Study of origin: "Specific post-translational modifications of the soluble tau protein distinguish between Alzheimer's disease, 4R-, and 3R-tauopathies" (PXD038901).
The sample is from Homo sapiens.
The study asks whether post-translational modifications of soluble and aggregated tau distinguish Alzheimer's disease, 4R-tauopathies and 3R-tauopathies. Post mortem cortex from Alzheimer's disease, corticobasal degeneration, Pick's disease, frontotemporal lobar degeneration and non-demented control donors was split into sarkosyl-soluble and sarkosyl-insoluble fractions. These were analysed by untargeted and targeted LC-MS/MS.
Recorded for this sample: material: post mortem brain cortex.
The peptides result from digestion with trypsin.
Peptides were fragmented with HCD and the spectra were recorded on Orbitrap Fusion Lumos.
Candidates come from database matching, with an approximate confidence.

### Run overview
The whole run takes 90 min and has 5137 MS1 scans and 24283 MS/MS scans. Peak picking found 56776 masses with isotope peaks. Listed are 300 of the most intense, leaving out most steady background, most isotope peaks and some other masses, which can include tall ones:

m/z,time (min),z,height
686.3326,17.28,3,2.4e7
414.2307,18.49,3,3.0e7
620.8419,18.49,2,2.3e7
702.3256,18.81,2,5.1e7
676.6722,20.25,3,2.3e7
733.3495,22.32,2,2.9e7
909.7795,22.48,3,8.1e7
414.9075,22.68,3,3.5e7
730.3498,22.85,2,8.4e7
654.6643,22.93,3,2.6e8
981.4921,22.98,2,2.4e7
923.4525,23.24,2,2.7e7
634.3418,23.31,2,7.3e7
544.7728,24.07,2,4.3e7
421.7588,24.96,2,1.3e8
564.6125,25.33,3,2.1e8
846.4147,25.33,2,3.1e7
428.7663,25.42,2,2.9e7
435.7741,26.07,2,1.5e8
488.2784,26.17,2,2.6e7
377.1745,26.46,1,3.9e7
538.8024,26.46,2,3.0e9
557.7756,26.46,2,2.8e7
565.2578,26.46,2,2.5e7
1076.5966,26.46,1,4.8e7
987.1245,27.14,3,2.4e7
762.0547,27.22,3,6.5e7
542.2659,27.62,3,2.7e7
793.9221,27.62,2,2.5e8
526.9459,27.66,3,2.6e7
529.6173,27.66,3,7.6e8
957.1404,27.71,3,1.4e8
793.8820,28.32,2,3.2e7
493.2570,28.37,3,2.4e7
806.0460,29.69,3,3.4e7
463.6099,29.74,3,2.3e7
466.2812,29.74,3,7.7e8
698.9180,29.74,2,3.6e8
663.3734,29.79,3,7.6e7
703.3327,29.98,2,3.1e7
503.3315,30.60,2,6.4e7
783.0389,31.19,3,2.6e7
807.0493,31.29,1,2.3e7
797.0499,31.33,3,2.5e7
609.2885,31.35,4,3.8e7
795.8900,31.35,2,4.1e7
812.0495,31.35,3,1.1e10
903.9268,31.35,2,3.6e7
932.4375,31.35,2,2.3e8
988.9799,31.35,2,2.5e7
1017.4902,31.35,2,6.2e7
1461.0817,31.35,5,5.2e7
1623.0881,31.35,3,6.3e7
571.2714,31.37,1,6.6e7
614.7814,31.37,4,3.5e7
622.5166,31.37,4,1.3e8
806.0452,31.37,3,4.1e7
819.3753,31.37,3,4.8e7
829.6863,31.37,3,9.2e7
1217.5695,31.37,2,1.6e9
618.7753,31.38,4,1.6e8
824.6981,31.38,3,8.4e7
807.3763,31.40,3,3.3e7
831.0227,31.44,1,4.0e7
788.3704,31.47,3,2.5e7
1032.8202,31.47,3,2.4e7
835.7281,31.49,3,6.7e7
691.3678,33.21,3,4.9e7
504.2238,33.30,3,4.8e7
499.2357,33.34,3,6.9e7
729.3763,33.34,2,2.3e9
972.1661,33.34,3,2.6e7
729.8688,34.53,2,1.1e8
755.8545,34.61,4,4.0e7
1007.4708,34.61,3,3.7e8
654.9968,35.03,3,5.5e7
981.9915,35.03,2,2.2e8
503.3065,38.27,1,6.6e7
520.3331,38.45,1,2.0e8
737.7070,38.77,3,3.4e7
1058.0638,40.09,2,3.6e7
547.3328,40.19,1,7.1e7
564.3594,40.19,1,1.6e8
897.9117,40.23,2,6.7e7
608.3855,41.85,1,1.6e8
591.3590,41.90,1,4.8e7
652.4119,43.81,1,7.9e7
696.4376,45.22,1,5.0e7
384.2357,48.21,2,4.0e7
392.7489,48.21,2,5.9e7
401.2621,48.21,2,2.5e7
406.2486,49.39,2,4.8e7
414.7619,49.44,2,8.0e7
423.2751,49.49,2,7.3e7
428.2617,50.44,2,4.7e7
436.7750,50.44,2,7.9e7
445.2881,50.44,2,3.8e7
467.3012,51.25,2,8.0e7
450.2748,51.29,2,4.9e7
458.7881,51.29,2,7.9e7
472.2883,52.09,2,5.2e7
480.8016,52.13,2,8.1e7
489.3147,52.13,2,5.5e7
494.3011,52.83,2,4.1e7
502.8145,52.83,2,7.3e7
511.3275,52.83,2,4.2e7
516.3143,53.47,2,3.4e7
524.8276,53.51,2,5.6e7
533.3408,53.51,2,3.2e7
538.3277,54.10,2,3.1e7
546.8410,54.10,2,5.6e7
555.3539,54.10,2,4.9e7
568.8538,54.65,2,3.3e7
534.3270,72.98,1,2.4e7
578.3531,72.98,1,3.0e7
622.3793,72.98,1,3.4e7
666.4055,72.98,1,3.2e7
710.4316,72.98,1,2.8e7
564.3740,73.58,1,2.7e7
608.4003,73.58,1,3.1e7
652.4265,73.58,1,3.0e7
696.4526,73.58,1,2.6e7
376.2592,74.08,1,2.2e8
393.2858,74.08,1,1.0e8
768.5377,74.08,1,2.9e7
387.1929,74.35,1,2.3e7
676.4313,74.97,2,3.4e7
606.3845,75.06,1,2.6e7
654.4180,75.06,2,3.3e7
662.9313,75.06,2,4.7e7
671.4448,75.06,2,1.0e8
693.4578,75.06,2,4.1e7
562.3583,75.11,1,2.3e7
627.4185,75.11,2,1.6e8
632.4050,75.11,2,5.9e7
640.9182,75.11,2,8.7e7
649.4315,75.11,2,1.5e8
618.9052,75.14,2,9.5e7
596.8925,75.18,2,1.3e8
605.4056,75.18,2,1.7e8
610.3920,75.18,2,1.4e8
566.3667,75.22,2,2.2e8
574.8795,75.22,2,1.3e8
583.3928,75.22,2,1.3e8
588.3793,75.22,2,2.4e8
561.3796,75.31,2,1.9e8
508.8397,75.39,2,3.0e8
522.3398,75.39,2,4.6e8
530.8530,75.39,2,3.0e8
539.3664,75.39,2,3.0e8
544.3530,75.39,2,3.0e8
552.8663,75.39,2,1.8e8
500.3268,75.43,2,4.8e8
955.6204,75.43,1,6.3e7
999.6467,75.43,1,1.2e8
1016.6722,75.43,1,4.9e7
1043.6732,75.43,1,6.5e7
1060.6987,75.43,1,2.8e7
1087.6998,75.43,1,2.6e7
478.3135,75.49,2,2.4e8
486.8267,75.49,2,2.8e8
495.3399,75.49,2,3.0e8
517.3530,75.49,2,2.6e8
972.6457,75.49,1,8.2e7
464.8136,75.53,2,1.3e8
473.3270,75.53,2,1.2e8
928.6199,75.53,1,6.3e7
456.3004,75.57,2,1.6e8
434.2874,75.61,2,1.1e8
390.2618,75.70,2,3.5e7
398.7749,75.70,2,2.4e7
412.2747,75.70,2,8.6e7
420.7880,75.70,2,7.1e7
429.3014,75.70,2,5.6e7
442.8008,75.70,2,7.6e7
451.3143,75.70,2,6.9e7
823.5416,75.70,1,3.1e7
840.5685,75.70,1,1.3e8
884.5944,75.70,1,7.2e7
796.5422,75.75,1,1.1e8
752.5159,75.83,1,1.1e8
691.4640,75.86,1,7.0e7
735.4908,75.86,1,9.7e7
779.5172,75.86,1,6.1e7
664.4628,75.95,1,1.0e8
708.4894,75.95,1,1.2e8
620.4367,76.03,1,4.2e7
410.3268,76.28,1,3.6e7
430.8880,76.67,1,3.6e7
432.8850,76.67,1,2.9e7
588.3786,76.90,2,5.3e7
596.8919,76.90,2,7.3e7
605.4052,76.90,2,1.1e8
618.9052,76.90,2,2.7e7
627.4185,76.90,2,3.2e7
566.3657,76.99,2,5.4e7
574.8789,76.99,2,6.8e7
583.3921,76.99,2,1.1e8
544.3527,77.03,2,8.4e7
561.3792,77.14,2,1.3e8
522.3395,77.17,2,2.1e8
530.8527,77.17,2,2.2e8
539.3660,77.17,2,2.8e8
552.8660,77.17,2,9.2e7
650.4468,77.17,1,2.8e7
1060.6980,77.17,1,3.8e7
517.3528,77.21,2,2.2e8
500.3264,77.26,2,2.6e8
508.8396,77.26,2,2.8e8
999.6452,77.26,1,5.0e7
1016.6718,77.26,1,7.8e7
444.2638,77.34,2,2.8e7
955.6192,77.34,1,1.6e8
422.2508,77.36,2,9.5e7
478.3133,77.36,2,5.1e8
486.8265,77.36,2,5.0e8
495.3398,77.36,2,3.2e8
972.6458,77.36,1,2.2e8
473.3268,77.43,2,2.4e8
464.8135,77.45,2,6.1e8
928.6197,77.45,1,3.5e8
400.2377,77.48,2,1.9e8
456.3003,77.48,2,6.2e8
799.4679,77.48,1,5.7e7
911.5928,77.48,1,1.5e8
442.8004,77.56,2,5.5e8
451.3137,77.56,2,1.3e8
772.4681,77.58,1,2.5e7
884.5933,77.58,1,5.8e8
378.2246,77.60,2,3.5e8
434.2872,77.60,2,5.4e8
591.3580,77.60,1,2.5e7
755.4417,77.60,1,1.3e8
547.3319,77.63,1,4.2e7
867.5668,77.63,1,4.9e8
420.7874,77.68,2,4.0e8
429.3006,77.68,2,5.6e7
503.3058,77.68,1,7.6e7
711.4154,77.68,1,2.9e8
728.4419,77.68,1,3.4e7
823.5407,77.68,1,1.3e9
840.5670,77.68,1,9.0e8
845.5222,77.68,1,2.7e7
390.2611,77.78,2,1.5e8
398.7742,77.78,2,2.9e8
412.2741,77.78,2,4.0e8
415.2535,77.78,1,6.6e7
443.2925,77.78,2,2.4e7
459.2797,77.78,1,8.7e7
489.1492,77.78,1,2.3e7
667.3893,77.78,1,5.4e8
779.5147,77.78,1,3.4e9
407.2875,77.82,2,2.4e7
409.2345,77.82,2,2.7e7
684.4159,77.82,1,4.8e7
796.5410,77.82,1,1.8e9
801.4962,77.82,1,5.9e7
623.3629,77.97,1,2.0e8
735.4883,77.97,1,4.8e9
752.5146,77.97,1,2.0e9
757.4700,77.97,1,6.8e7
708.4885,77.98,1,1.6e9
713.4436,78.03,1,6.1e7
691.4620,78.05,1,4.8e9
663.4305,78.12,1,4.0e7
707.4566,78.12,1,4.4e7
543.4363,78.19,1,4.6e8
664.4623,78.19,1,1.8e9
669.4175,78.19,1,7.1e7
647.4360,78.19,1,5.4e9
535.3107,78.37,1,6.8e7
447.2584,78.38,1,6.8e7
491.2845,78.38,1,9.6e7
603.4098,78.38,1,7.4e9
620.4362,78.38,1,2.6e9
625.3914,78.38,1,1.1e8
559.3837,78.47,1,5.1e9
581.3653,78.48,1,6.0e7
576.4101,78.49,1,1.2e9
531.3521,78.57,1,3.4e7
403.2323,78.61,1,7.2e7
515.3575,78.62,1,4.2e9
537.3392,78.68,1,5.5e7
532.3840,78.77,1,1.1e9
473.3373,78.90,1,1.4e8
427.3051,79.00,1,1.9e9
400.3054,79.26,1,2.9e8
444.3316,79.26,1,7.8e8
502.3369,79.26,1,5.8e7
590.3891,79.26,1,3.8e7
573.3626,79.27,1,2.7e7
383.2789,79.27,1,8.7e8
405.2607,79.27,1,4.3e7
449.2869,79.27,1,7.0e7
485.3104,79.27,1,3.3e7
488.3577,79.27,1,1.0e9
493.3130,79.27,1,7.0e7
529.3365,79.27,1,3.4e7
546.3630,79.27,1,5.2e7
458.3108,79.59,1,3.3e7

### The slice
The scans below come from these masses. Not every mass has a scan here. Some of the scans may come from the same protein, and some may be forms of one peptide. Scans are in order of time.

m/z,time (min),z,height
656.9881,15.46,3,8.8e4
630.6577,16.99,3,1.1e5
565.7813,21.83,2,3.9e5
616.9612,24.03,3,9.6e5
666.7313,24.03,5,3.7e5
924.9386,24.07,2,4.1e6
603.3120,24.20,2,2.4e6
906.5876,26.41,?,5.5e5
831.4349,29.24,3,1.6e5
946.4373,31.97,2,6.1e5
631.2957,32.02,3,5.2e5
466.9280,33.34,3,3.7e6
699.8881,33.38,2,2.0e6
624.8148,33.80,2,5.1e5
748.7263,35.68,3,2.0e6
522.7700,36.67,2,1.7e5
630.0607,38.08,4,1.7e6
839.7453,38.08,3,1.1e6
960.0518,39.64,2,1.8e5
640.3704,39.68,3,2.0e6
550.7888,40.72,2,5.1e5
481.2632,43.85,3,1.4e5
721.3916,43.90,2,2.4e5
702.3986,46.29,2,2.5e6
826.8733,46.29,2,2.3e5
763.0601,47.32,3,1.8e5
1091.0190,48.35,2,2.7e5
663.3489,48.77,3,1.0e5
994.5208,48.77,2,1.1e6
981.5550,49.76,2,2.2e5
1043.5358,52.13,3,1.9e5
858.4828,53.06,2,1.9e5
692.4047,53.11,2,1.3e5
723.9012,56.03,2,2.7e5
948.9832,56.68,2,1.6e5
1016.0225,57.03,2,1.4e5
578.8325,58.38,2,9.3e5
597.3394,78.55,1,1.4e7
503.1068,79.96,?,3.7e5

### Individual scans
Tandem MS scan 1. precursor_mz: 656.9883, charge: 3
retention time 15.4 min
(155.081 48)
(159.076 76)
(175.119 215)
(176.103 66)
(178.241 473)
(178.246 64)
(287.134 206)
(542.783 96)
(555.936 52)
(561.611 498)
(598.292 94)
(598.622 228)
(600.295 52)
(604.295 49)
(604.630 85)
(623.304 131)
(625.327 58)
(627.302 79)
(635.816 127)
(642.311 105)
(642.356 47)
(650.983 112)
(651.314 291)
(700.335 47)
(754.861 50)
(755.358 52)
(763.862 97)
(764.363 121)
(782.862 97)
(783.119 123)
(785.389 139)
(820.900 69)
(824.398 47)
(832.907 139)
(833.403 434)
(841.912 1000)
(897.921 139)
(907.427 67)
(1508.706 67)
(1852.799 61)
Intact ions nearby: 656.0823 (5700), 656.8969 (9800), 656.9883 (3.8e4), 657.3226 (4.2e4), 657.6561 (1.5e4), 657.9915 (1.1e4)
Sequence: TGQP(+15.99)GLEGERGPP(+15.99)GSRGER
Estimated probability: 0.70
Peak annotations:
  175.119 y1
  542.783 y10++
  635.816 y12++
  700.335 y13++
  785.389 y15++
  841.912 y16++
  561.611 y16+++
  604.295 y17+++
  623.304 y18+++
  159.076 b2
  287.134 b3
  598.292 b12++
  833.403 b17++
  897.921 b18++
  627.302 y12-NH3++
  832.907 y16-H2O++
  824.398 b17-H2O++
  650.983 precursor-H2O+++
  651.314 precursor-NH3+++
  155.081 int(GP)
  604.630 y17+++ M+1

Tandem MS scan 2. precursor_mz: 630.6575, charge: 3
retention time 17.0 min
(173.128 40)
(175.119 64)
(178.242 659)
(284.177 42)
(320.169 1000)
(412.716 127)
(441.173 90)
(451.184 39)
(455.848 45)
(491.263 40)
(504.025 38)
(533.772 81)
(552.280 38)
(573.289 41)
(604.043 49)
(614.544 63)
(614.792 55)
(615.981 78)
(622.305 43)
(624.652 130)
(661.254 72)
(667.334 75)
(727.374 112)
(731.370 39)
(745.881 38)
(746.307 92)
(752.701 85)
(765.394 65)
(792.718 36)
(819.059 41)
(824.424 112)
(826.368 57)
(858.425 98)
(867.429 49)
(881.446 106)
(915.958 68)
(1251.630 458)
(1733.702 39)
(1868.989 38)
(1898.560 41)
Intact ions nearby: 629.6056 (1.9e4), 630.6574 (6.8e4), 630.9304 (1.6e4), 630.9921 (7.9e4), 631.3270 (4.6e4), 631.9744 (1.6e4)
Sequence: RGPRGDP(+15.99)GTVGPP(+15.99)GPVGER
Estimated probability: 0.40
Peak annotations:
  175.119 y1
  727.374 y7
  824.424 y8
  412.716 y8++
  881.446 y9
  1251.630 y13
  867.429 y18++
  320.169 b6++
  533.772 b11++
  667.334 b14++
  765.394 b16++
  858.425 b18++
  622.305 b6-NH3
  573.289 b12-H2O++
  624.652 precursor-H2O+++

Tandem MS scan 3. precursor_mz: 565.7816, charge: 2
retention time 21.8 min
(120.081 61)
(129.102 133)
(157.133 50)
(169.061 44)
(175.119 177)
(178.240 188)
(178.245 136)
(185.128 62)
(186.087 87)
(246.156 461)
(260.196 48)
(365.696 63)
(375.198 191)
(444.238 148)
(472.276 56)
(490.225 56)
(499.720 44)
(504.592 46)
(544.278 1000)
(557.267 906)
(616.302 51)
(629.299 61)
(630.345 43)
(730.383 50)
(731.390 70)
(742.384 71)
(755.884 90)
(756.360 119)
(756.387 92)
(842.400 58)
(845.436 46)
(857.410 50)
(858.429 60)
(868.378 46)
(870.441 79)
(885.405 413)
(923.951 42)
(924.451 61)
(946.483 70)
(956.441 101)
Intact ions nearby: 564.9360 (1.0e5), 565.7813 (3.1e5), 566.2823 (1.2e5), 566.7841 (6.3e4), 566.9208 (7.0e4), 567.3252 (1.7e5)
Sequence: (+43.01)-AEQLRDEAR
Estimated probability: 0.85
Peak annotations:
  175.119 y1
  246.156 y2
  375.198 y3
  490.225 y4
  444.238 y7++
  756.360 b6
  885.405 b7
  956.441 b8
  629.299 y5-NH3
  742.384 y6-NH3
  870.441 y7-NH3
  868.378 b7-NH3
  857.410 a7
  557.267 precursor-NH3++

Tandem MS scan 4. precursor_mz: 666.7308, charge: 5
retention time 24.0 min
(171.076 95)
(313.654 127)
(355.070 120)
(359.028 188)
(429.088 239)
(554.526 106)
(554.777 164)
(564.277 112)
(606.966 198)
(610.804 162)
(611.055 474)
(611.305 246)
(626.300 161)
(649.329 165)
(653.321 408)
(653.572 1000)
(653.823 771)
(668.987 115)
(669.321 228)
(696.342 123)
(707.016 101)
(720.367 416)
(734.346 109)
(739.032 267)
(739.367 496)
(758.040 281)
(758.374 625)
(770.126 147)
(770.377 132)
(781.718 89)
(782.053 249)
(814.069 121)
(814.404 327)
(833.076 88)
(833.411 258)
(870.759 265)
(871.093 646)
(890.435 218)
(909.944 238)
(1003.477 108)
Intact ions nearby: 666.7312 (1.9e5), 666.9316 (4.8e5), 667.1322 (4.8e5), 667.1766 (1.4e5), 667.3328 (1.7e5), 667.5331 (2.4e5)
Sequence: VGPP(+15.99)GPAGAP(+15.99)GPAGPLGEP(+15.99)GKEGPP(+15.99)GLRGDP(+15.99)GSHGR
Estimated probability: 0.20
Next best: VGPP(+15.99)GPAGAP(+15.99)GPAGPLGEP(+15.99)GKEGP(+15.99)PGLRGDP(+15.99)GSHGR [0.15]
The peaks do not settle the modification site.
Peak annotations (top candidate):
  626.300 y6
  313.654 y6++
  696.342 y14++
  909.944 y18++
  606.966 y18+++
  668.987 y20+++
  739.032 y22+++
  758.040 y23+++
  781.718 y24+++
  814.069 y25+++
  833.076 y26+++
  870.759 y27+++
  649.329 b8
  720.367 b9
  833.411 b10
  890.435 b11
  669.321 y20+++ M+1
  739.367 y22+++ M+1
  758.374 y23+++ M+1
  814.404 y25+++ M+1
  871.093 y27+++ M+1

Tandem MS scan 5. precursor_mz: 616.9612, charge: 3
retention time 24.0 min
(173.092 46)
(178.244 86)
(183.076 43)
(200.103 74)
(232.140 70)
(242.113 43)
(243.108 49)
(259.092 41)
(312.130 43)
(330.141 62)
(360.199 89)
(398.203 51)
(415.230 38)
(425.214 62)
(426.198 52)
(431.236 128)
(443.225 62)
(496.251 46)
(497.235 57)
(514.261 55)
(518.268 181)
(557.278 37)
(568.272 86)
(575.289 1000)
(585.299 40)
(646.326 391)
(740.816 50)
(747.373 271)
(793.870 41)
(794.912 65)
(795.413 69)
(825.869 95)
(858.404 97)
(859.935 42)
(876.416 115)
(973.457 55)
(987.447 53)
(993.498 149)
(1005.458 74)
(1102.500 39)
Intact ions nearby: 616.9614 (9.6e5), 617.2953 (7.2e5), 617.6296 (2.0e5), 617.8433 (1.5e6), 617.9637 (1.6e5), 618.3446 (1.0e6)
Sequence: AGNSLAASTAEETAGSAQGR
Estimated probability: 0.99
Peak annotations:
  232.140 y2
  360.199 y3
  431.236 y4
  518.268 y5
  575.289 y6
  646.326 y7
  747.373 y8
  876.416 y9
  1005.458 y10
  243.108 b3
  330.141 b4
  443.225 b5
  514.261 b6
  585.299 b7
  973.457 b11
  1102.500 b12
  557.278 y6-H2O
  858.404 y9-H2O
  987.447 y10-H2O
  312.130 b4-H2O
  425.214 b5-H2O
  426.198 b5-NH3
  496.251 b6-H2O
  497.235 b6-NH3
  568.272 b7-NH3
  415.230 a5
  173.092 int(TA)
  200.103 int(AQ)
  259.092 int(EE)

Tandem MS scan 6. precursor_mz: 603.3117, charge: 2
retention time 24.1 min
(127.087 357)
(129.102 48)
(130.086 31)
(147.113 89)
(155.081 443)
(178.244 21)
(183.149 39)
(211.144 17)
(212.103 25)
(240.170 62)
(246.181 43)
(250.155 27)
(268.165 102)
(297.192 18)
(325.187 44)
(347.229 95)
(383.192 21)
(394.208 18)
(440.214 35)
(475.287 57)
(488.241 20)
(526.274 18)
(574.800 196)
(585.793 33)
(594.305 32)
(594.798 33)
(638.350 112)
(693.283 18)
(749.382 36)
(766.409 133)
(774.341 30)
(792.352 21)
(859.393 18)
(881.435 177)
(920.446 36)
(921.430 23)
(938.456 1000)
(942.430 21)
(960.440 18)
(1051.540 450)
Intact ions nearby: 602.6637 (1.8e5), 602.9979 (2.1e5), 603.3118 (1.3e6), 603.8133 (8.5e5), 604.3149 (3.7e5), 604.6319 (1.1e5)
Sequence: GPLGDQYQTVK
Estimated probability: 0.99
Peak annotations:
  147.113 y1
  246.181 y2
  347.229 y3
  475.287 y4
  638.350 y5
  766.409 y6
  881.435 y7
  938.456 y8
  1051.540 y9
  526.274 y9++
  574.800 y10++
  155.081 b2
  268.165 b3
  325.187 b4
  440.214 b5
  859.393 b8
  960.440 b9
  129.102 y1-H2O
  130.086 y1-NH3
  749.382 y6-NH3
  920.446 y8-H2O
  921.430 y8-NH3
  250.155 b3-H2O
  942.430 b9-H2O
  127.087 a2
  240.170 a3
  297.192 a4
  594.305 precursor-H2O++
  594.798 precursor-NH3++
  183.149 int(PL-CO)
  211.144 int(PL)
  383.192 int(PLGD)

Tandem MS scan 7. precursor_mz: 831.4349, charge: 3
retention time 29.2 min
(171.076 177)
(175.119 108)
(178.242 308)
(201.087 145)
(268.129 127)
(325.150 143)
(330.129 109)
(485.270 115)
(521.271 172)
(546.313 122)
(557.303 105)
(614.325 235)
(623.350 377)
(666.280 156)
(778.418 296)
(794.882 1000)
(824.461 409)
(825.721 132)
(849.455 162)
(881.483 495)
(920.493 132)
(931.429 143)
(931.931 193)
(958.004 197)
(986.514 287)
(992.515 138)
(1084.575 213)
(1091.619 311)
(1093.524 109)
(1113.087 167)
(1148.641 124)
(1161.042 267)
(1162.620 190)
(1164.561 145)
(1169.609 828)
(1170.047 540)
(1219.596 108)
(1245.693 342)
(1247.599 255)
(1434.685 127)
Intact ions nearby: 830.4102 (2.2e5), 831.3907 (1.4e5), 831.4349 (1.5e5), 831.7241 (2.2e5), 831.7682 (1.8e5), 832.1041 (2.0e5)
Sequence: GPP(+15.99)GPVGPSGKEGNPGPLGPIGP(+15.99)P(+15.99)GVR
Estimated probability: 0.65
Next best: GP(+15.99)PGPVGPSGKEGNPGPLGPIGP(+15.99)P(+15.99)GVR [0.05]
The peaks do not settle the modification site.
Peak annotations (top candidate):
  175.119 y1
  557.303 y5
  614.325 y6
  824.461 y8
  881.483 y9
  1091.619 y11
  546.313 y11++
  1148.641 y12
  1245.693 y13
  623.350 y13++
  958.004 y20++
  986.514 y21++
  1084.575 y23++
  1113.087 y24++
  1169.609 y25++
  268.129 b3
  325.150 b4
  521.271 b6
  1247.599 b14
  171.076 int(P(+15.99)G)

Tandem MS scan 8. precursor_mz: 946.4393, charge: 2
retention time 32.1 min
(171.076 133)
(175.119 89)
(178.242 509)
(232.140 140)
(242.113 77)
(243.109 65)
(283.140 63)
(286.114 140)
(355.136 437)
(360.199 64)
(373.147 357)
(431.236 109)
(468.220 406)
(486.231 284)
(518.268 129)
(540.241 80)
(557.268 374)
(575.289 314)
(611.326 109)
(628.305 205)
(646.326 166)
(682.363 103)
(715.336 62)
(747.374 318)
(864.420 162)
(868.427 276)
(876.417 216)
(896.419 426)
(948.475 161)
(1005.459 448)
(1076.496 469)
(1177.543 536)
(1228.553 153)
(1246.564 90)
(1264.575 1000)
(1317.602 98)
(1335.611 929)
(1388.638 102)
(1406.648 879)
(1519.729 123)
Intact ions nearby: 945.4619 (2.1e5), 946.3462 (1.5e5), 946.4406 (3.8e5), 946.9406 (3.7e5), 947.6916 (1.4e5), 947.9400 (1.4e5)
Against scan 5, this peptide measures about 43.00 Da heavier. The peaks in common include that scan's y3, y4, y5, y6, y7, y8, y9 and y10. Shifted by that mass: scan 5's b3 to 286.114, b4 to 373.147, b5 to 486.231, b6 to 557.268, b7 to 628.305.
Sequence: (+43.01)-AGNSLAASTAEETAGSAQGR
Estimated probability: 0.85
Peak annotations:
  175.119 y1
  232.140 y2
  360.199 y3
  431.236 y4
  518.268 y5
  575.289 y6
  646.326 y7
  747.374 y8
  876.417 y9
  1005.459 y10
  1076.496 y11
  1177.543 y12
  1264.575 y13
  1335.611 y14
  1406.648 y15
  1519.729 y16
  286.114 b3
  373.147 b4
  486.231 b5
  557.268 b6
  628.305 b7
  715.336 b8
  1246.564 b13
  1317.602 b14
  1388.638 y15-H2O
  355.136 b4-H2O
  468.220 b5-H2O
  540.241 b6-NH3
  1228.553 b13-H2O

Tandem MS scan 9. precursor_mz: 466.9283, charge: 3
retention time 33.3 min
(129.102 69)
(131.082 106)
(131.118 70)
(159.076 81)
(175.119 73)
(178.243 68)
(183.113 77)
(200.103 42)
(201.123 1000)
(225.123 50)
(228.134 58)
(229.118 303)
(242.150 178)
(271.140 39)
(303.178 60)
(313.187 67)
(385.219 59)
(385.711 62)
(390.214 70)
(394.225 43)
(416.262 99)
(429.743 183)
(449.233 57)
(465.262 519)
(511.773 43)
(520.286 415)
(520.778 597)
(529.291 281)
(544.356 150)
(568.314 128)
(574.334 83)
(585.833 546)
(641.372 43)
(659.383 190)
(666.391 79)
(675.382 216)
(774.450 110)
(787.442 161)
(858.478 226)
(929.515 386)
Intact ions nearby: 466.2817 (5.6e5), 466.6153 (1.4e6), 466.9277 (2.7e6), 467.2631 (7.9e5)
Sequence: DLLQAAQDKLQR
Estimated probability: 0.99
Peak annotations:
  175.119 y1
  303.178 y2
  416.262 y3
  544.356 y4
  659.383 y5
  787.442 y6
  394.225 y6++
  858.478 y7
  429.743 y7++
  929.515 y8
  465.262 y8++
  529.291 y9++
  585.833 y10++
  229.118 b2
  641.372 y5-H2O
  385.219 y6-H2O++
  385.711 y6-NH3++
  520.286 y9-H2O++
  520.778 y9-NH3++
  201.123 a2
  200.103 int(QA)
  242.150 int(LQ)
  271.140 int(QAA)
  313.187 int(LQA)

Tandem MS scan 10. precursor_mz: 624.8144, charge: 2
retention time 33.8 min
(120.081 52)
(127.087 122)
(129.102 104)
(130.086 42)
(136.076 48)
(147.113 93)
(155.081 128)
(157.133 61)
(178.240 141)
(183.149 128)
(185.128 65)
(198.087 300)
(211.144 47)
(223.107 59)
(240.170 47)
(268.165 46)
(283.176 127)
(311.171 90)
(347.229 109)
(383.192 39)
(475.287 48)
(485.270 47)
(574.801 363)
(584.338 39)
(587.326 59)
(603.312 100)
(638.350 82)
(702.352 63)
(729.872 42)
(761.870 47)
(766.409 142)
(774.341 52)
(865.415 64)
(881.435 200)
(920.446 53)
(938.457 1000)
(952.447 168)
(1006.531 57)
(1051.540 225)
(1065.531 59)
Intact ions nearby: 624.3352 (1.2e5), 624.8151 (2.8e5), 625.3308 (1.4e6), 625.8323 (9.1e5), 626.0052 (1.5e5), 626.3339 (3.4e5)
Compared with scan 6, this peptide measures about 43.01 Da heavier. Recurring here: scan 6's y3, y4, y5, y6, y7, y8, y9 and y10++. Shifted by that mass: that scan's b2 to 198.087, b3 to 311.171.
Sequence: (+43.01)-GPLGDQYQTVK
Estimated probability: 0.85
Peak annotations:
  147.113 y1
  347.229 y3
  475.287 y4
  638.350 y5
  766.409 y6
  881.435 y7
  938.457 y8
  1051.540 y9
  574.801 y10++
  198.087 b2
  311.171 b3
  774.341 b7
  129.102 y1-H2O
  130.086 y1-NH3
  920.446 y8-H2O
  283.176 a3
  183.149 int(PL-CO)
  211.144 int(PL)
  268.165 int(PLG)
  383.192 int(PLGD)
  136.076 immonium Y

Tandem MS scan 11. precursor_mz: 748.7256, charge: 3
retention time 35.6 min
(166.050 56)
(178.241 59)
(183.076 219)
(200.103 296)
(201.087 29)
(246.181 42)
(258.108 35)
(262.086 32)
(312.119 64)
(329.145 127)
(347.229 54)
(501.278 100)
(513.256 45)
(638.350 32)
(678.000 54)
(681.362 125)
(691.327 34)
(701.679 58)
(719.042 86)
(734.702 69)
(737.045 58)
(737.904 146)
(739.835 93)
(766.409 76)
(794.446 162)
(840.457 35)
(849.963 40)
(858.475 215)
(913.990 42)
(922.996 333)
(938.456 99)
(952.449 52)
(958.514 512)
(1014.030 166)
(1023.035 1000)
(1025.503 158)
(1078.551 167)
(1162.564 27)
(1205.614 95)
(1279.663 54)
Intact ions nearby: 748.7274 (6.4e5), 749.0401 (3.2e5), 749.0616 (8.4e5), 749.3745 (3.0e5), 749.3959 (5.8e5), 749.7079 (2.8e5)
Against scan 6, the neutral mass is about 1038.55 Da heavier. Recurring here: scan 6's y2, y3, y5, y6 and y8.
Sequence: AQEAEQLLRGPLGDQYQTVK
Estimated probability: 0.99
Peak annotations:
  246.181 y2
  347.229 y3
  638.350 y5
  766.409 y6
  938.456 y8
  1205.614 y11
  681.362 y12++
  737.904 y13++
  794.446 y14++
  858.475 y15++
  922.996 y16++
  958.514 y17++
  1023.035 y18++
  200.103 b2
  329.145 b3
  849.963 y15-NH3++
  913.990 y16-H2O++
  1014.030 y18-H2O++
  183.076 b2-NH3
  312.119 b3-NH3
  201.087 int(EA)
  258.108 int(QE)

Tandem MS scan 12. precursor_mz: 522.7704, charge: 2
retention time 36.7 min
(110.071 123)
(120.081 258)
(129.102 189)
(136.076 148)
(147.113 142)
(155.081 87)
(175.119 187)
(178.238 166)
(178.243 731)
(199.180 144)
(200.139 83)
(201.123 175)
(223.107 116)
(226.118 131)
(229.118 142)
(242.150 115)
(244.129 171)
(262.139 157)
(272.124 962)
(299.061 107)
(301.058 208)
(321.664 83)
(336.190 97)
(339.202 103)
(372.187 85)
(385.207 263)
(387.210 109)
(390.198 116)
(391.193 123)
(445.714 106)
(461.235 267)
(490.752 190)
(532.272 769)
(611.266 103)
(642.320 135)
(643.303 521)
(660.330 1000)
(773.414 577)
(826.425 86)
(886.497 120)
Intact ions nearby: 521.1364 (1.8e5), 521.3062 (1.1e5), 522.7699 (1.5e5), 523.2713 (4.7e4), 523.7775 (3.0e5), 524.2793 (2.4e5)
Sequence: (+43.01)-DLLQAAQDK
Estimated probability: 0.85
Peak annotations:
  147.113 y1
  262.139 y2
  390.198 y3
  461.235 y4
  532.272 y5
  660.330 y6
  773.414 y7
  387.210 y7++
  886.497 y8
  272.124 b2
  385.207 b3
  129.102 y1-H2O
  372.187 y3-H2O
  642.320 y6-H2O
  643.303 y6-NH3
  321.664 y6-H2O++
  244.129 a2
  242.150 int(LQ)

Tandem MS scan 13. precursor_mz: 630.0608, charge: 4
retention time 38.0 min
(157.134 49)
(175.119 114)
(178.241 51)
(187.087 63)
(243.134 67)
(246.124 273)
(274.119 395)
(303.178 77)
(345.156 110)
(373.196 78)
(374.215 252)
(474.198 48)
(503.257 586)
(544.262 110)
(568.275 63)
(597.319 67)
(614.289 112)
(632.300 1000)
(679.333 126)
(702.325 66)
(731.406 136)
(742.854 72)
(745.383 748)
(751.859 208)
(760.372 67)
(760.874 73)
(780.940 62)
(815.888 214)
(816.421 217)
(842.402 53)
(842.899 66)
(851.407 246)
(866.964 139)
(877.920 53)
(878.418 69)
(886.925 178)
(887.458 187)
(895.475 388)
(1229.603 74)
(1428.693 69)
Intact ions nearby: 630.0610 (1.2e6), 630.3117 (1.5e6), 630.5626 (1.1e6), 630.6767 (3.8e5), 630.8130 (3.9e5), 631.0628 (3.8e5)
Sequence: SWAEDEKQKAETVQAALEEAQR
Estimated probability: 0.99
Peak annotations:
  175.119 y1
  303.178 y2
  374.215 y3
  503.257 y4
  632.300 y5
  745.383 y6
  373.196 y6++
  816.421 y7
  887.458 y8
  274.119 b2
  345.156 b3
  474.198 b4
  702.325 b12++
  751.859 b13++
  815.888 b14++
  544.262 b14+++
  851.407 b15++
  886.925 b16++
  614.289 y5-H2O
  742.854 b13-H2O++
  842.402 b15-H2O++
  842.899 b15-NH3++
  877.920 b16-H2O++
  878.418 b16-NH3++
  246.124 a2
  243.134 int(LE)

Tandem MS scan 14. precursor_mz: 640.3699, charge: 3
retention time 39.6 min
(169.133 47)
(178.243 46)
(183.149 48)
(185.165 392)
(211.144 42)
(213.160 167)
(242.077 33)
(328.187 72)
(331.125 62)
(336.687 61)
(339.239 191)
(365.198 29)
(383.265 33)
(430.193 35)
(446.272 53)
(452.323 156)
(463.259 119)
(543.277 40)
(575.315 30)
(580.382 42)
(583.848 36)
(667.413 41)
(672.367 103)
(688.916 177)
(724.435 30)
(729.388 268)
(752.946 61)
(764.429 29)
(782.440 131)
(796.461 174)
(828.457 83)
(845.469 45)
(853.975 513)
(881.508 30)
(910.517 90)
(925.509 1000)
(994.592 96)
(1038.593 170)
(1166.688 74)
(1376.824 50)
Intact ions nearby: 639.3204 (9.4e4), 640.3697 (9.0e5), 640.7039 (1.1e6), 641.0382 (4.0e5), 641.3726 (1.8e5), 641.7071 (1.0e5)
Sequence: VLDSGAPIKIPVGPETLGR
Estimated probability: 0.99
Peak annotations:
  446.272 y4
  575.315 y5
  672.367 y6
  336.687 y6++
  729.388 y7
  365.198 y7++
  828.457 y8
  925.509 y9
  463.259 y9++
  1038.593 y10
  1166.688 y11
  583.848 y11++
  1376.824 y13
  688.916 y13++
  724.435 y14++
  752.946 y15++
  796.461 y16++
  853.975 y17++
  910.517 y18++
  213.160 b2
  328.187 b3
  543.277 b6
  881.508 b9
  994.592 b10
  845.469 y17-NH3++
  185.165 a2
  183.149 int(PI-CO)
  211.144 int(PI)
  331.125 int(DSGA)
  339.239 int(PIK)
  452.323 int(PIKI)

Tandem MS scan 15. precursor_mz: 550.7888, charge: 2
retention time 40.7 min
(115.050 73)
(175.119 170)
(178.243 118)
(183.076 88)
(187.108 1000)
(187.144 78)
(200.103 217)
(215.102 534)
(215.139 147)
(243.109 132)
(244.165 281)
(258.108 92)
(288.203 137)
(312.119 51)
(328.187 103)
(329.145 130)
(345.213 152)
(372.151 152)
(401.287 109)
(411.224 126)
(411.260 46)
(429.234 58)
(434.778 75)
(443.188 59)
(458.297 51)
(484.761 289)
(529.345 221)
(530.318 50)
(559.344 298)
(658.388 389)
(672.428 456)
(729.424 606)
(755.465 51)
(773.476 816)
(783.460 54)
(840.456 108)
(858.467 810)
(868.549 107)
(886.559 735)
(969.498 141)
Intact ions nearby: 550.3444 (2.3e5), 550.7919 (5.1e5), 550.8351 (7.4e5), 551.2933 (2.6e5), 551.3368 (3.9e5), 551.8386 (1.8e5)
Sequence: (+43.01)-AQEAEQLLR
Estimated probability: 0.90
Peak annotations:
  175.119 y1
  288.203 y2
  401.287 y3
  529.345 y4
  658.388 y5
  729.424 y6
  858.467 y7
  115.050 b1
  243.109 b2
  372.151 b3
  443.188 b4
  840.456 y7-H2O
  969.498 y8-NH3
  484.761 y8-H2O++
  329.145 int(QEA)

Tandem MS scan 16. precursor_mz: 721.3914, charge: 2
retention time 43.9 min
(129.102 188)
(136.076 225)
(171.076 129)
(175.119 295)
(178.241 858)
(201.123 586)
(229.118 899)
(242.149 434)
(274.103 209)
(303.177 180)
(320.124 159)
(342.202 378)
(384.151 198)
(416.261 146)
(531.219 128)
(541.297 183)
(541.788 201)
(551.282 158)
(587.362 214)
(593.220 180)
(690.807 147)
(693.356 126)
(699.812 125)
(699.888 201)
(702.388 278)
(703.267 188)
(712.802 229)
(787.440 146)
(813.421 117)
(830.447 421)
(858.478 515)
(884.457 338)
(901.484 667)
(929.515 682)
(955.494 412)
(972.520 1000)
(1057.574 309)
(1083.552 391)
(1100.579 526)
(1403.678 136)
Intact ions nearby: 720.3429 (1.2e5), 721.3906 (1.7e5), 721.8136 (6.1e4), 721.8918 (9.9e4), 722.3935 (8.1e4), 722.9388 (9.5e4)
Relative to scan 9, this peptide measures about 43.01 Da heavier. The peaks in common include scan 9's b2, y1, y2 and y3. Shifted by that mass: that scan's y4 to 587.362, y5 to 702.388, y6 to 830.447, y7 to 901.484, y8 to 972.520.
Sequence: DLLQAAQDK(+43.01)LQR
Estimated probability: 0.90
Peak annotations:
  175.119 y1
  303.177 y2
  416.261 y3
  587.362 y4
  702.388 y5
  830.447 y6
  901.484 y7
  972.520 y8
  1100.579 y9
  229.118 b2
  342.202 b3
  541.297 b5
  813.421 y6-NH3
  884.457 y7-NH3
  955.494 y8-NH3
  1083.552 y9-NH3
  541.788 y9-H2O++
  201.123 a2
  242.149 int(LQ)

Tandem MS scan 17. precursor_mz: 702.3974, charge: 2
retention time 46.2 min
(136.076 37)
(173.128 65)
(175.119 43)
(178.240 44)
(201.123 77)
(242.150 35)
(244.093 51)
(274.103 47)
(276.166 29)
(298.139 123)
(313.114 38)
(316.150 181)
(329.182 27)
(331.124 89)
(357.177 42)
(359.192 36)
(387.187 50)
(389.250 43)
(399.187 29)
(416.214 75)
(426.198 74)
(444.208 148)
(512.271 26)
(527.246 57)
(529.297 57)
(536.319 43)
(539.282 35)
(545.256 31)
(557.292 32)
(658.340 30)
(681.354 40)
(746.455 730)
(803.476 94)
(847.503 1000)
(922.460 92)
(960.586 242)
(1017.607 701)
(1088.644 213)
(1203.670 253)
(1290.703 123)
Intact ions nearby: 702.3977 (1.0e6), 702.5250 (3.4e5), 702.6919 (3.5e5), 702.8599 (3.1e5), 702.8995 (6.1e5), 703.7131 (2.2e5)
Sequence: LSDAGITPLFLTR
Estimated probability: 0.99
Peak annotations:
  175.119 y1
  276.166 y2
  389.250 y3
  536.319 y4
  746.455 y6
  847.503 y7
  960.586 y8
  1017.607 y9
  1088.644 y10
  1203.670 y11
  1290.703 y12
  201.123 b2
  316.150 b3
  387.187 b4
  444.208 b5
  557.292 b6
  658.340 b7
  298.139 b3-H2O
  426.198 b5-H2O
  539.282 b6-H2O
  173.128 a2
  359.192 a4
  416.214 a5
  529.297 a6
  242.150 int(AGI)
  244.093 int(DAG)
  274.103 int(SDA)
  331.124 int(SDAG)
  357.177 int(DAGI)

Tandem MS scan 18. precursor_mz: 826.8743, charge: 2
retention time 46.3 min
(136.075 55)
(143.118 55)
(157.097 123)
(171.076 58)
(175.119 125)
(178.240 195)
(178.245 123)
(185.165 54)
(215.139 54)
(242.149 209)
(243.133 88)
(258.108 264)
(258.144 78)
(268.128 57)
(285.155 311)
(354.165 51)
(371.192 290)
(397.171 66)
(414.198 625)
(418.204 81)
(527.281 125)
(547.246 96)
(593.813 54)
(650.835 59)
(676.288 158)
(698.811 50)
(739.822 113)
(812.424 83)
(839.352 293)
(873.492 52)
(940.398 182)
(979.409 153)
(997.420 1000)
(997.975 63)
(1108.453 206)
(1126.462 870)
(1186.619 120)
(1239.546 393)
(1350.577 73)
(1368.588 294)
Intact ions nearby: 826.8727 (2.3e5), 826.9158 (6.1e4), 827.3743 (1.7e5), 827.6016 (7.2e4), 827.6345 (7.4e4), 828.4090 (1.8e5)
Sequence: (+43.01)-LQELEGTYEENER
Estimated probability: 0.90
Peak annotations:
  175.119 y1
  418.204 y3
  547.246 y4
  676.288 y5
  839.352 y6
  940.398 y7
  997.420 y8
  1126.462 y9
  1239.546 y10
  1368.588 y11
  157.097 b1
  285.155 b2
  414.198 b3
  527.281 b4
  979.409 y8-H2O
  1108.453 y9-H2O
  1350.577 y11-H2O
  739.822 y12-H2O++
  268.128 b2-NH3
  397.171 b3-NH3
  215.139 int(EL-CO)
  243.133 int(EL)
  258.108 int(QE)
  371.192 int(QEL)
  136.075 immonium Y

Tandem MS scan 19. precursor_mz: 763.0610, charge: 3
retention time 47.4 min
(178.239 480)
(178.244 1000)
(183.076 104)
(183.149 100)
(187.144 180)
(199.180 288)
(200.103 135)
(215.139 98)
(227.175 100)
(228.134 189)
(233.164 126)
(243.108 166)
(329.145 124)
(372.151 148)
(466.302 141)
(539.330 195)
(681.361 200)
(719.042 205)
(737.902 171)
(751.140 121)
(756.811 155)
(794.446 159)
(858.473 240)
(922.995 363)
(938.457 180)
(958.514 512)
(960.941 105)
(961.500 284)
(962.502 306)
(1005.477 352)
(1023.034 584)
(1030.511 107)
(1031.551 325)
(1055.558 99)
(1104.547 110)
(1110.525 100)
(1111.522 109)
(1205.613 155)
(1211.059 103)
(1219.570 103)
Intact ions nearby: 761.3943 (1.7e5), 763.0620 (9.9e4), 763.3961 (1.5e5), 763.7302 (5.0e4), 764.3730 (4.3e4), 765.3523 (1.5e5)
Sequence: no reliable match

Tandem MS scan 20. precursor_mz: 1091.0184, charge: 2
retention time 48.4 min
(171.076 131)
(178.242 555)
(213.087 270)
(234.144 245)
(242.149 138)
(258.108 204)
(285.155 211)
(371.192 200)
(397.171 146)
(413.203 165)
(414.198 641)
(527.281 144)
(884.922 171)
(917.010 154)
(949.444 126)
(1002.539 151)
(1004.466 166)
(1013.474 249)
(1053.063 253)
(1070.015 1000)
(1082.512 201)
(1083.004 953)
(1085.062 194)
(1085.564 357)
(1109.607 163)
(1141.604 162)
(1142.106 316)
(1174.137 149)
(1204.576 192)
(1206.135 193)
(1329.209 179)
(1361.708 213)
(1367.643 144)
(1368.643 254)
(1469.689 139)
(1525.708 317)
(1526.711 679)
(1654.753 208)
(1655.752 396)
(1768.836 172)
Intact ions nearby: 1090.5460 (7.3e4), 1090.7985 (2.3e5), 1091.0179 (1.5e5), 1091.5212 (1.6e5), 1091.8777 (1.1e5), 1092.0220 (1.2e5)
Sequence: (+43.01)-LQELEGTYEENERALESK
Estimated probability: 0.40
Peak annotations:
  234.144 y2
  1204.576 y10
  1367.643 y11
  1525.708 y13
  1654.753 y14
  285.155 b2
  414.198 b3
  527.281 b4
  1004.466 y17-NH3++
  397.171 b3-NH3
  1082.512 precursor-NH3++
  371.192 int(QEL)
  1655.752 y14 M+1

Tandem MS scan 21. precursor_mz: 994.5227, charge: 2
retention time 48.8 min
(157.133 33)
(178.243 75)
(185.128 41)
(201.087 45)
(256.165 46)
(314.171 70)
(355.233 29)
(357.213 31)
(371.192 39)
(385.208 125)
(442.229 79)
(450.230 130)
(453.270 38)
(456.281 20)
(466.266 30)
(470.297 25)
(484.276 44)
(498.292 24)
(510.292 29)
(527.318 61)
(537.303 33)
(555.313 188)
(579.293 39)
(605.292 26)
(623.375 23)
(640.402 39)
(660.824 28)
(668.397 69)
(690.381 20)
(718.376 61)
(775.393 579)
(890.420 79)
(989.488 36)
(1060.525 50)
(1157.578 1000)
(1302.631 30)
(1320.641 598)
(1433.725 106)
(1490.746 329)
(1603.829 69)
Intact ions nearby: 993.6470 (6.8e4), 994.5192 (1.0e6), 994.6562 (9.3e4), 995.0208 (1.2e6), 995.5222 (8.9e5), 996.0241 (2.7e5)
Sequence: AIAELGIYPAVDPLDSTSR
Estimated probability: 0.99
Peak annotations:
  450.230 y4
  775.393 y7
  890.420 y8
  989.488 y9
  1060.525 y10
  1157.578 y11
  579.293 y11++
  1320.641 y12
  660.824 y12++
  1433.725 y13
  1490.746 y14
  1603.829 y15
  185.128 b2
  256.165 b3
  385.208 b4
  498.292 b5
  555.313 b6
  668.397 b7
  1302.631 y12-H2O
  537.303 b6-H2O
  157.133 a2
  357.213 a4
  470.297 a5
  527.318 a6
  640.402 a7
  201.087 int(AE)
  314.171 int(IAE)
  371.192 int(AELG)

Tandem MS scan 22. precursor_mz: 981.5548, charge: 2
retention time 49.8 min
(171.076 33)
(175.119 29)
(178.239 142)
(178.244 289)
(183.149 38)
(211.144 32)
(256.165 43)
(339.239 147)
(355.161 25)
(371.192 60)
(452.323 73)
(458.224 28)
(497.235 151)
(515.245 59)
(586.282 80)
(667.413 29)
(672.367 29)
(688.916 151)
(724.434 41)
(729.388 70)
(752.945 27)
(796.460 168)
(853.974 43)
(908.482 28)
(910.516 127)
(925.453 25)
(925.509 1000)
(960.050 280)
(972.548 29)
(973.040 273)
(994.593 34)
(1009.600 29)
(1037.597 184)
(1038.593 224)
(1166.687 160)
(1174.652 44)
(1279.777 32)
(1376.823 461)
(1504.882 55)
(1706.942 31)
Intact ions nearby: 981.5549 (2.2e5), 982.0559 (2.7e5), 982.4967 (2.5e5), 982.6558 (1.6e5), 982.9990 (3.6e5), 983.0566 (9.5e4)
Against scan 14, the neutral mass is about 43.01 Da heavier. The peaks in common include that scan's y11, y13, y13++, y14++, y15++, y16++, y17++ and y18++. Moved by the same mass: scan 14's b2 to 256.165, b3 to 371.192, b6 to 586.282, b10 to 1037.597.
Sequence: (+43.01)-VLDSGAPIKIPVGPETLGR
Estimated probability: 0.80
Peak annotations:
  175.119 y1
  672.367 y6
  729.388 y7
  925.509 y9
  1038.593 y10
  1166.687 y11
  1279.777 y12
  1376.823 y13
  688.916 y13++
  724.434 y14++
  1504.882 y15
  752.945 y15++
  796.460 y16++
  1706.942 y17
  853.974 y17++
  910.516 y18++
  256.165 b2
  371.192 b3
  458.224 b4
  515.245 b5
  586.282 b6
  1037.597 b10
  908.482 y9-NH3
  497.235 b5-H2O
  1009.600 a10
  972.548 precursor-H2O++
  973.040 precursor-NH3++
  183.149 int(PI-CO)
  211.144 int(PI)
  339.239 int(PIK)
  452.323 int(PIKI)

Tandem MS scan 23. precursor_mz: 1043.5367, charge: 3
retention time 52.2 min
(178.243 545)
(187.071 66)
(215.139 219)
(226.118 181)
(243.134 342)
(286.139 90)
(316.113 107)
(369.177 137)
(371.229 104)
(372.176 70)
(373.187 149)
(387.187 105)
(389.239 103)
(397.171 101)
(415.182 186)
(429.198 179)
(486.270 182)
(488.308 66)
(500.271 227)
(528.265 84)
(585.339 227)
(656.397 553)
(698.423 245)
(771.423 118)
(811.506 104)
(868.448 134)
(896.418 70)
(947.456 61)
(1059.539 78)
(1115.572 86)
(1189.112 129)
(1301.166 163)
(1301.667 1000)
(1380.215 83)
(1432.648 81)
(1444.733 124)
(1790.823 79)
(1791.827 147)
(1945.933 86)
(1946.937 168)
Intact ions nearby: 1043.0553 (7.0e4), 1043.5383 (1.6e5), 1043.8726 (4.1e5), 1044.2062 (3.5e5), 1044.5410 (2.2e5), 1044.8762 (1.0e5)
Sequence: IEEGVPQFLVLISSGKSDDEVDDPAVELK
Estimated probability: 0.90
Peak annotations:
  389.239 y3
  488.308 y4
  656.397 y6
  771.423 y7
  1790.823 y17
  1301.166 y24++
  243.134 b2
  372.176 b3
  429.198 b4
  528.265 b5
  371.229 y3-H2O
  215.139 a2
  500.271 a5
  286.139 int(EGV)
  316.113 int(EEG)
  373.187 int(PQF)
  415.182 int(EEGV)
  486.270 int(PQFL)
  585.339 int(PQFLV)
  698.423 int(PQFLVL)
  1791.827 y17 M+1

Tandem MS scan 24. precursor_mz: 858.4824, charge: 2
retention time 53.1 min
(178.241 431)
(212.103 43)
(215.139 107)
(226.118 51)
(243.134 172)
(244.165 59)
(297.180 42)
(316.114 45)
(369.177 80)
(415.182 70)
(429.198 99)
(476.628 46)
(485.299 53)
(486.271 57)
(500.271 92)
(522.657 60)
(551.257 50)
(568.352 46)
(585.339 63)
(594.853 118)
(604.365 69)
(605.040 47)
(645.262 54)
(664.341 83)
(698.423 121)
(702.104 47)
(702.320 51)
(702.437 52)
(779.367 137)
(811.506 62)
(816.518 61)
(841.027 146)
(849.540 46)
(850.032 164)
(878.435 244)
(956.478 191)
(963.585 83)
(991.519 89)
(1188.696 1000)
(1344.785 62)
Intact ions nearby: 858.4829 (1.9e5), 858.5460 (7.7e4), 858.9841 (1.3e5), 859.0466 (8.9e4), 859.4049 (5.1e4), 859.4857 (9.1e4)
Relative to scan 23, the neutral mass is about 1412.64 Da lighter. The peaks in common include scan 23's b2 and b4. Moved by the same mass, divided by the ion's charge: that scan's y24++ to 594.853 (y11++ here).
Sequence: IEEGVPQFLVLISSGK
Estimated probability: 0.90
Peak annotations:
  604.365 y6
  816.518 y8
  963.585 y9
  1188.696 y11
  594.853 y11++
  1344.785 y13
  243.134 b2
  429.198 b4
  215.139 a2
  316.114 int(EEG)
  415.182 int(EEGV)
  486.271 int(PQFL)
  585.339 int(PQFLV)
  698.423 int(PQFLVL)

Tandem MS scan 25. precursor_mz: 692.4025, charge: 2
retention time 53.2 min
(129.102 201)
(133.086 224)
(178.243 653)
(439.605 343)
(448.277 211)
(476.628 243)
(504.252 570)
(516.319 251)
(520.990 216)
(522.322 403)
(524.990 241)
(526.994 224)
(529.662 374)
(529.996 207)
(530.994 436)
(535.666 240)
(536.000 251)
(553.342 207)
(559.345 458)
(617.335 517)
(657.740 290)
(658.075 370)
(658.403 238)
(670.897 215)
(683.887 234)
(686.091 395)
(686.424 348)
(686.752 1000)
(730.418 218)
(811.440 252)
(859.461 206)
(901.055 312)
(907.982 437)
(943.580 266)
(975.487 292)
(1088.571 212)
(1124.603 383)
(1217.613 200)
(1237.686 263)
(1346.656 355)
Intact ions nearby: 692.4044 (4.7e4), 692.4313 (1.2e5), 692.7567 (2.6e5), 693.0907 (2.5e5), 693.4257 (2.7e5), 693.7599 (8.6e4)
Sequence: unassigned

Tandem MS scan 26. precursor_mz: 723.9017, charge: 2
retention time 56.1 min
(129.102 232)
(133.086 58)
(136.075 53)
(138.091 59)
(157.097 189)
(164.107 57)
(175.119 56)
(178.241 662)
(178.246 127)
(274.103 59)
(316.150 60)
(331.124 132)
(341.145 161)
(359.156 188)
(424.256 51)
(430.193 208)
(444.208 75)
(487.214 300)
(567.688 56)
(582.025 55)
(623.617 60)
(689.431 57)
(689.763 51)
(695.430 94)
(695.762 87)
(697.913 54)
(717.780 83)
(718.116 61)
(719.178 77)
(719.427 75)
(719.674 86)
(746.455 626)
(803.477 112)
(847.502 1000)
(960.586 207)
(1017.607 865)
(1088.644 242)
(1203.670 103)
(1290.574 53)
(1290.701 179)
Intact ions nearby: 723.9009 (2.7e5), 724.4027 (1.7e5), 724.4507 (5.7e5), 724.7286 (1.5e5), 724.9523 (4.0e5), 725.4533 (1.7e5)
Relative to scan 17, this peptide measures about 43.01 Da heavier. Shared peaks include that scan's y1, y6, y7, y8, y9, y10, y11 and y12. Moved by the same mass: that scan's b3 to 359.156, b4 to 430.193, b5 to 487.214.
Sequence: (+43.01)-LSDAGITPLFLTR
Estimated probability: 0.90
Peak annotations:
  175.119 y1
  746.455 y6
  847.502 y7
  424.256 y7++
  960.586 y8
  1017.607 y9
  1088.644 y10
  1203.670 y11
  1290.701 y12
  157.097 b1
  359.156 b3
  430.193 b4
  487.214 b5
  341.145 b3-H2O
  129.102 a1
  274.103 int(SDA)
  331.124 int(SDAG)

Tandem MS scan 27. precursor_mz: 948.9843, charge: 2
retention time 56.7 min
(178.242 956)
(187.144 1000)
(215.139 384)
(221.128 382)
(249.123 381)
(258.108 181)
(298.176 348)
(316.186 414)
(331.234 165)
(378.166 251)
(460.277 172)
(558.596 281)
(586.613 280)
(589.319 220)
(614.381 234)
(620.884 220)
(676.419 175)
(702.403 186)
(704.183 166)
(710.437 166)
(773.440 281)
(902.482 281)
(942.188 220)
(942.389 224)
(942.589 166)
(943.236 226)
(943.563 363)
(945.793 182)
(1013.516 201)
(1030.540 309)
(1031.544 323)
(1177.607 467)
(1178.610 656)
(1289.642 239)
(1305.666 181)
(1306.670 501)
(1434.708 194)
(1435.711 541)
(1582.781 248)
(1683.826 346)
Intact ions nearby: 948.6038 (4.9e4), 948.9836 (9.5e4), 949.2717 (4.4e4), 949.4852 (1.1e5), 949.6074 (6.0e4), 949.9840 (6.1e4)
Sequence: TITFEQFQEALEELAK
Estimated probability: 0.99
Peak annotations:
  331.234 y3
  460.277 y4
  589.319 y5
  702.403 y6
  773.440 y7
  902.482 y8
  1030.540 y9
  1177.607 y10
  1305.666 y11
  1434.708 y12
  215.139 b2
  316.186 b3
  1013.516 y9-NH3
  298.176 b3-H2O
  187.144 a2
  378.166 int(TFE)
  1031.544 y9 M+1
  1178.610 y10 M+1

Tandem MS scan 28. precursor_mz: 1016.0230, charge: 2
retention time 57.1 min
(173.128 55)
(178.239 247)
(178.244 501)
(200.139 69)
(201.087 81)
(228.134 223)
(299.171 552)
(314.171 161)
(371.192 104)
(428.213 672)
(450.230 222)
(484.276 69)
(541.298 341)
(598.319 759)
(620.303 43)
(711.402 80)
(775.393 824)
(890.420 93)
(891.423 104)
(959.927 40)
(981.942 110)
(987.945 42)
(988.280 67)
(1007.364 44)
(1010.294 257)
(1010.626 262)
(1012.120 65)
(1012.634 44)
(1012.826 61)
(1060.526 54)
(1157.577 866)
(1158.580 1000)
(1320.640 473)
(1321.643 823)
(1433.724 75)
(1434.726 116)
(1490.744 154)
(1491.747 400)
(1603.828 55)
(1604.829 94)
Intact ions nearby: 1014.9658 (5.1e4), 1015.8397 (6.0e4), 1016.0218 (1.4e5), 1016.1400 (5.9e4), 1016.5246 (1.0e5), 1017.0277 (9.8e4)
Against scan 21, this peptide measures about 43.00 Da heavier. The peaks in common include that scan's y7, y8, y10, y11, y12, y13, y14 and y15. Shifted by that mass: scan 21's b2 to 228.134, b3 to 299.171, b4 to 428.213, b5 to 541.298, b6 to 598.319.
Sequence: (+43.01)-AIAELGIYPAVDPLDSTSR
Estimated probability: 0.90
Peak annotations:
  450.230 y4
  775.393 y7
  890.420 y8
  1060.526 y10
  1157.577 y11
  1320.640 y12
  1433.724 y13
  1490.744 y14
  1603.828 y15
  228.134 b2
  299.171 b3
  428.213 b4
  541.298 b5
  598.319 b6
  711.402 b7
  200.139 a2
  201.087 int(AE)
  314.171 int(IAE)
  371.192 int(AELG)
  891.423 y8 M+1
  1158.580 y11 M+1
  1434.726 y13 M+1
  1604.829 y15 M+1

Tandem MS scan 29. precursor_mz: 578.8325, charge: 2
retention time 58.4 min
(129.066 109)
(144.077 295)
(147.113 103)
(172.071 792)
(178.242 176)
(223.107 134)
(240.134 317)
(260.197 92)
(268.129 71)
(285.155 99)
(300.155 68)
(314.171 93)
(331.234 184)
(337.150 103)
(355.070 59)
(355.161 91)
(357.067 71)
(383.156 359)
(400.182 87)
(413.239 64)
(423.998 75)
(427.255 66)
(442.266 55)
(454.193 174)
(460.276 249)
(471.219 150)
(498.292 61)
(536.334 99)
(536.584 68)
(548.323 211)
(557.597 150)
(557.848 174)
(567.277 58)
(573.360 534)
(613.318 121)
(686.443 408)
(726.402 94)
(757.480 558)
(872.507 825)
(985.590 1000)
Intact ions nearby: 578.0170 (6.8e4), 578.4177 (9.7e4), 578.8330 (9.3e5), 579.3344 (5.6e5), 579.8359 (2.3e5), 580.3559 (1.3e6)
Sequence: (+43.01)-QLDALLEALK
Estimated probability: 0.80
Peak annotations:
  147.113 y1
  260.197 y2
  331.234 y3
  460.276 y4
  573.360 y5
  686.443 y6
  757.480 y7
  872.507 y8
  985.590 y9
  172.071 b1
  285.155 b2
  400.182 b3
  471.219 b4
  442.266 y4-H2O
  268.129 b2-NH3
  383.156 b3-NH3
  454.193 b4-NH3
  567.277 b5-NH3
  144.077 a1
  300.155 int(LDA)
  314.171 int(LEA)
  413.239 int(LDAL)
  427.255 int(ALLE)

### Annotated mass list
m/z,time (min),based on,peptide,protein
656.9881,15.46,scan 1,TGQP(+15.99)GLEGERGPP(+15.99)GSRGER (uncertain),"COL5A3, if the peptide is right"
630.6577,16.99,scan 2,RGPRGDP(+15.99)GTVGPP(+15.99)GPVGER (only a guess),"COL5A2, if the peptide is right"
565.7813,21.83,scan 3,(+43.01)-AEQLRDEAR,LAMB2
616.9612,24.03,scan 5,AGNSLAASTAEETAGSAQGR,LAMB2
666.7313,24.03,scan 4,VGPP(+15.99)GPAGAP(+15.99)GPAGPLGEP(+15.99)GKEGPP(+15.99)GLRGDP(+15.99)GSHGR (only a guess),"COL5A2, if the peptide is right"
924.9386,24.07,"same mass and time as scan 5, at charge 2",AGNSLAASTAEETAGSAQGR,LAMB2
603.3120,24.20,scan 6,GPLGDQYQTVK,LAMB2
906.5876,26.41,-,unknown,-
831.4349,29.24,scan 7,GPP(+15.99)GPVGPSGKEGNPGPLGPIGP(+15.99)P(+15.99)GVR (uncertain),"COL5A2, if the peptide is right"
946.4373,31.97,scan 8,(+43.01)-AGNSLAASTAEETAGSAQGR,LAMB2
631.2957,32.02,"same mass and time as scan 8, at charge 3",(+43.01)-AGNSLAASTAEETAGSAQGR,LAMB2
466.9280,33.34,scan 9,DLLQAAQDKLQR,LAMB2
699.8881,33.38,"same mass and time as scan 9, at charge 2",DLLQAAQDKLQR,LAMB2
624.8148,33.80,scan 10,(+43.01)-GPLGDQYQTVK,LAMB2
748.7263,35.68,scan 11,AQEAEQLLRGPLGDQYQTVK,LAMB2
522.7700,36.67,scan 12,(+43.01)-DLLQAAQDK,LAMB2
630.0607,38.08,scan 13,SWAEDEKQKAETVQAALEEAQR,LAMB2
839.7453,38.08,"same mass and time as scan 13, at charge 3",SWAEDEKQKAETVQAALEEAQR,LAMB2
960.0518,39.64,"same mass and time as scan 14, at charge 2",VLDSGAPIKIPVGPETLGR,ATP5F1B
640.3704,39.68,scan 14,VLDSGAPIKIPVGPETLGR,ATP5F1B
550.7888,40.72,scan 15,(+43.01)-AQEAEQLLR,LAMB2
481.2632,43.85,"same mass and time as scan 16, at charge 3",DLLQAAQDK(+43.01)LQR,LAMB2
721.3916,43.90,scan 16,DLLQAAQDK(+43.01)LQR,LAMB2
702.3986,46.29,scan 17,LSDAGITPLFLTR,COL6A3
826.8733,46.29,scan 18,(+43.01)-LQELEGTYEENER,LAMB2
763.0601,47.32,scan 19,unknown,-
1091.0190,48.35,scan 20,(+43.01)-LQELEGTYEENERALESK (only a guess),"LAMB2, if the peptide is right"
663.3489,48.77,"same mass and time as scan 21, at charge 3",AIAELGIYPAVDPLDSTSR,ATP5F1B
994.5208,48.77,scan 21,AIAELGIYPAVDPLDSTSR,ATP5F1B
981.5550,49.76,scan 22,(+43.01)-VLDSGAPIKIPVGPETLGR (uncertain),"ATP5F1B, if the peptide is right"
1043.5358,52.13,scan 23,IEEGVPQFLVLISSGKSDDEVDDPAVELK,COL6A3
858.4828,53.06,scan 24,IEEGVPQFLVLISSGK,COL6A3
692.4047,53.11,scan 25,unknown,-
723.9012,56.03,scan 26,(+43.01)-LSDAGITPLFLTR,COL6A3
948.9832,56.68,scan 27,TITFEQFQEALEELAK,TPPP
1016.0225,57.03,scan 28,(+43.01)-AIAELGIYPAVDPLDSTSR,ATP5F1B
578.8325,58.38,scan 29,(+43.01)-QLDALLEALK (uncertain),"LAMB2, if the peptide is right"
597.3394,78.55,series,"probably a PEG-type polymer or detergent, one of a series with steps of C2H4O",-
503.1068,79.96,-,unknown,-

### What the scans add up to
- Scans 3, 5, 6, 8, 9, 10, 11, 12, 13, 15, 16 and 18: 9 peptides of Laminin subunit beta-2 (LAMB2, P55268). These scans cover residues 1595-1616, 1675-1714 and 1731-1764 of its 1798 residues. Scans 20 and 29 may belong here too.
- Scans 14, 21 and 28: 2 peptides of ATP synthase F(1) complex subunit beta, mitochondrial (ATP5F1B, P06576). These scans cover residues 125-143 and 388-406 of its 529 residues. Scan 22 may belong here too.
- Scans 17, 23, 24 and 26: 3 peptides of Collagen alpha-3(VI) chain (COL6A3, P12111). These scans cover residues 1332-1360 and 2533-2545 of its 3177 residues.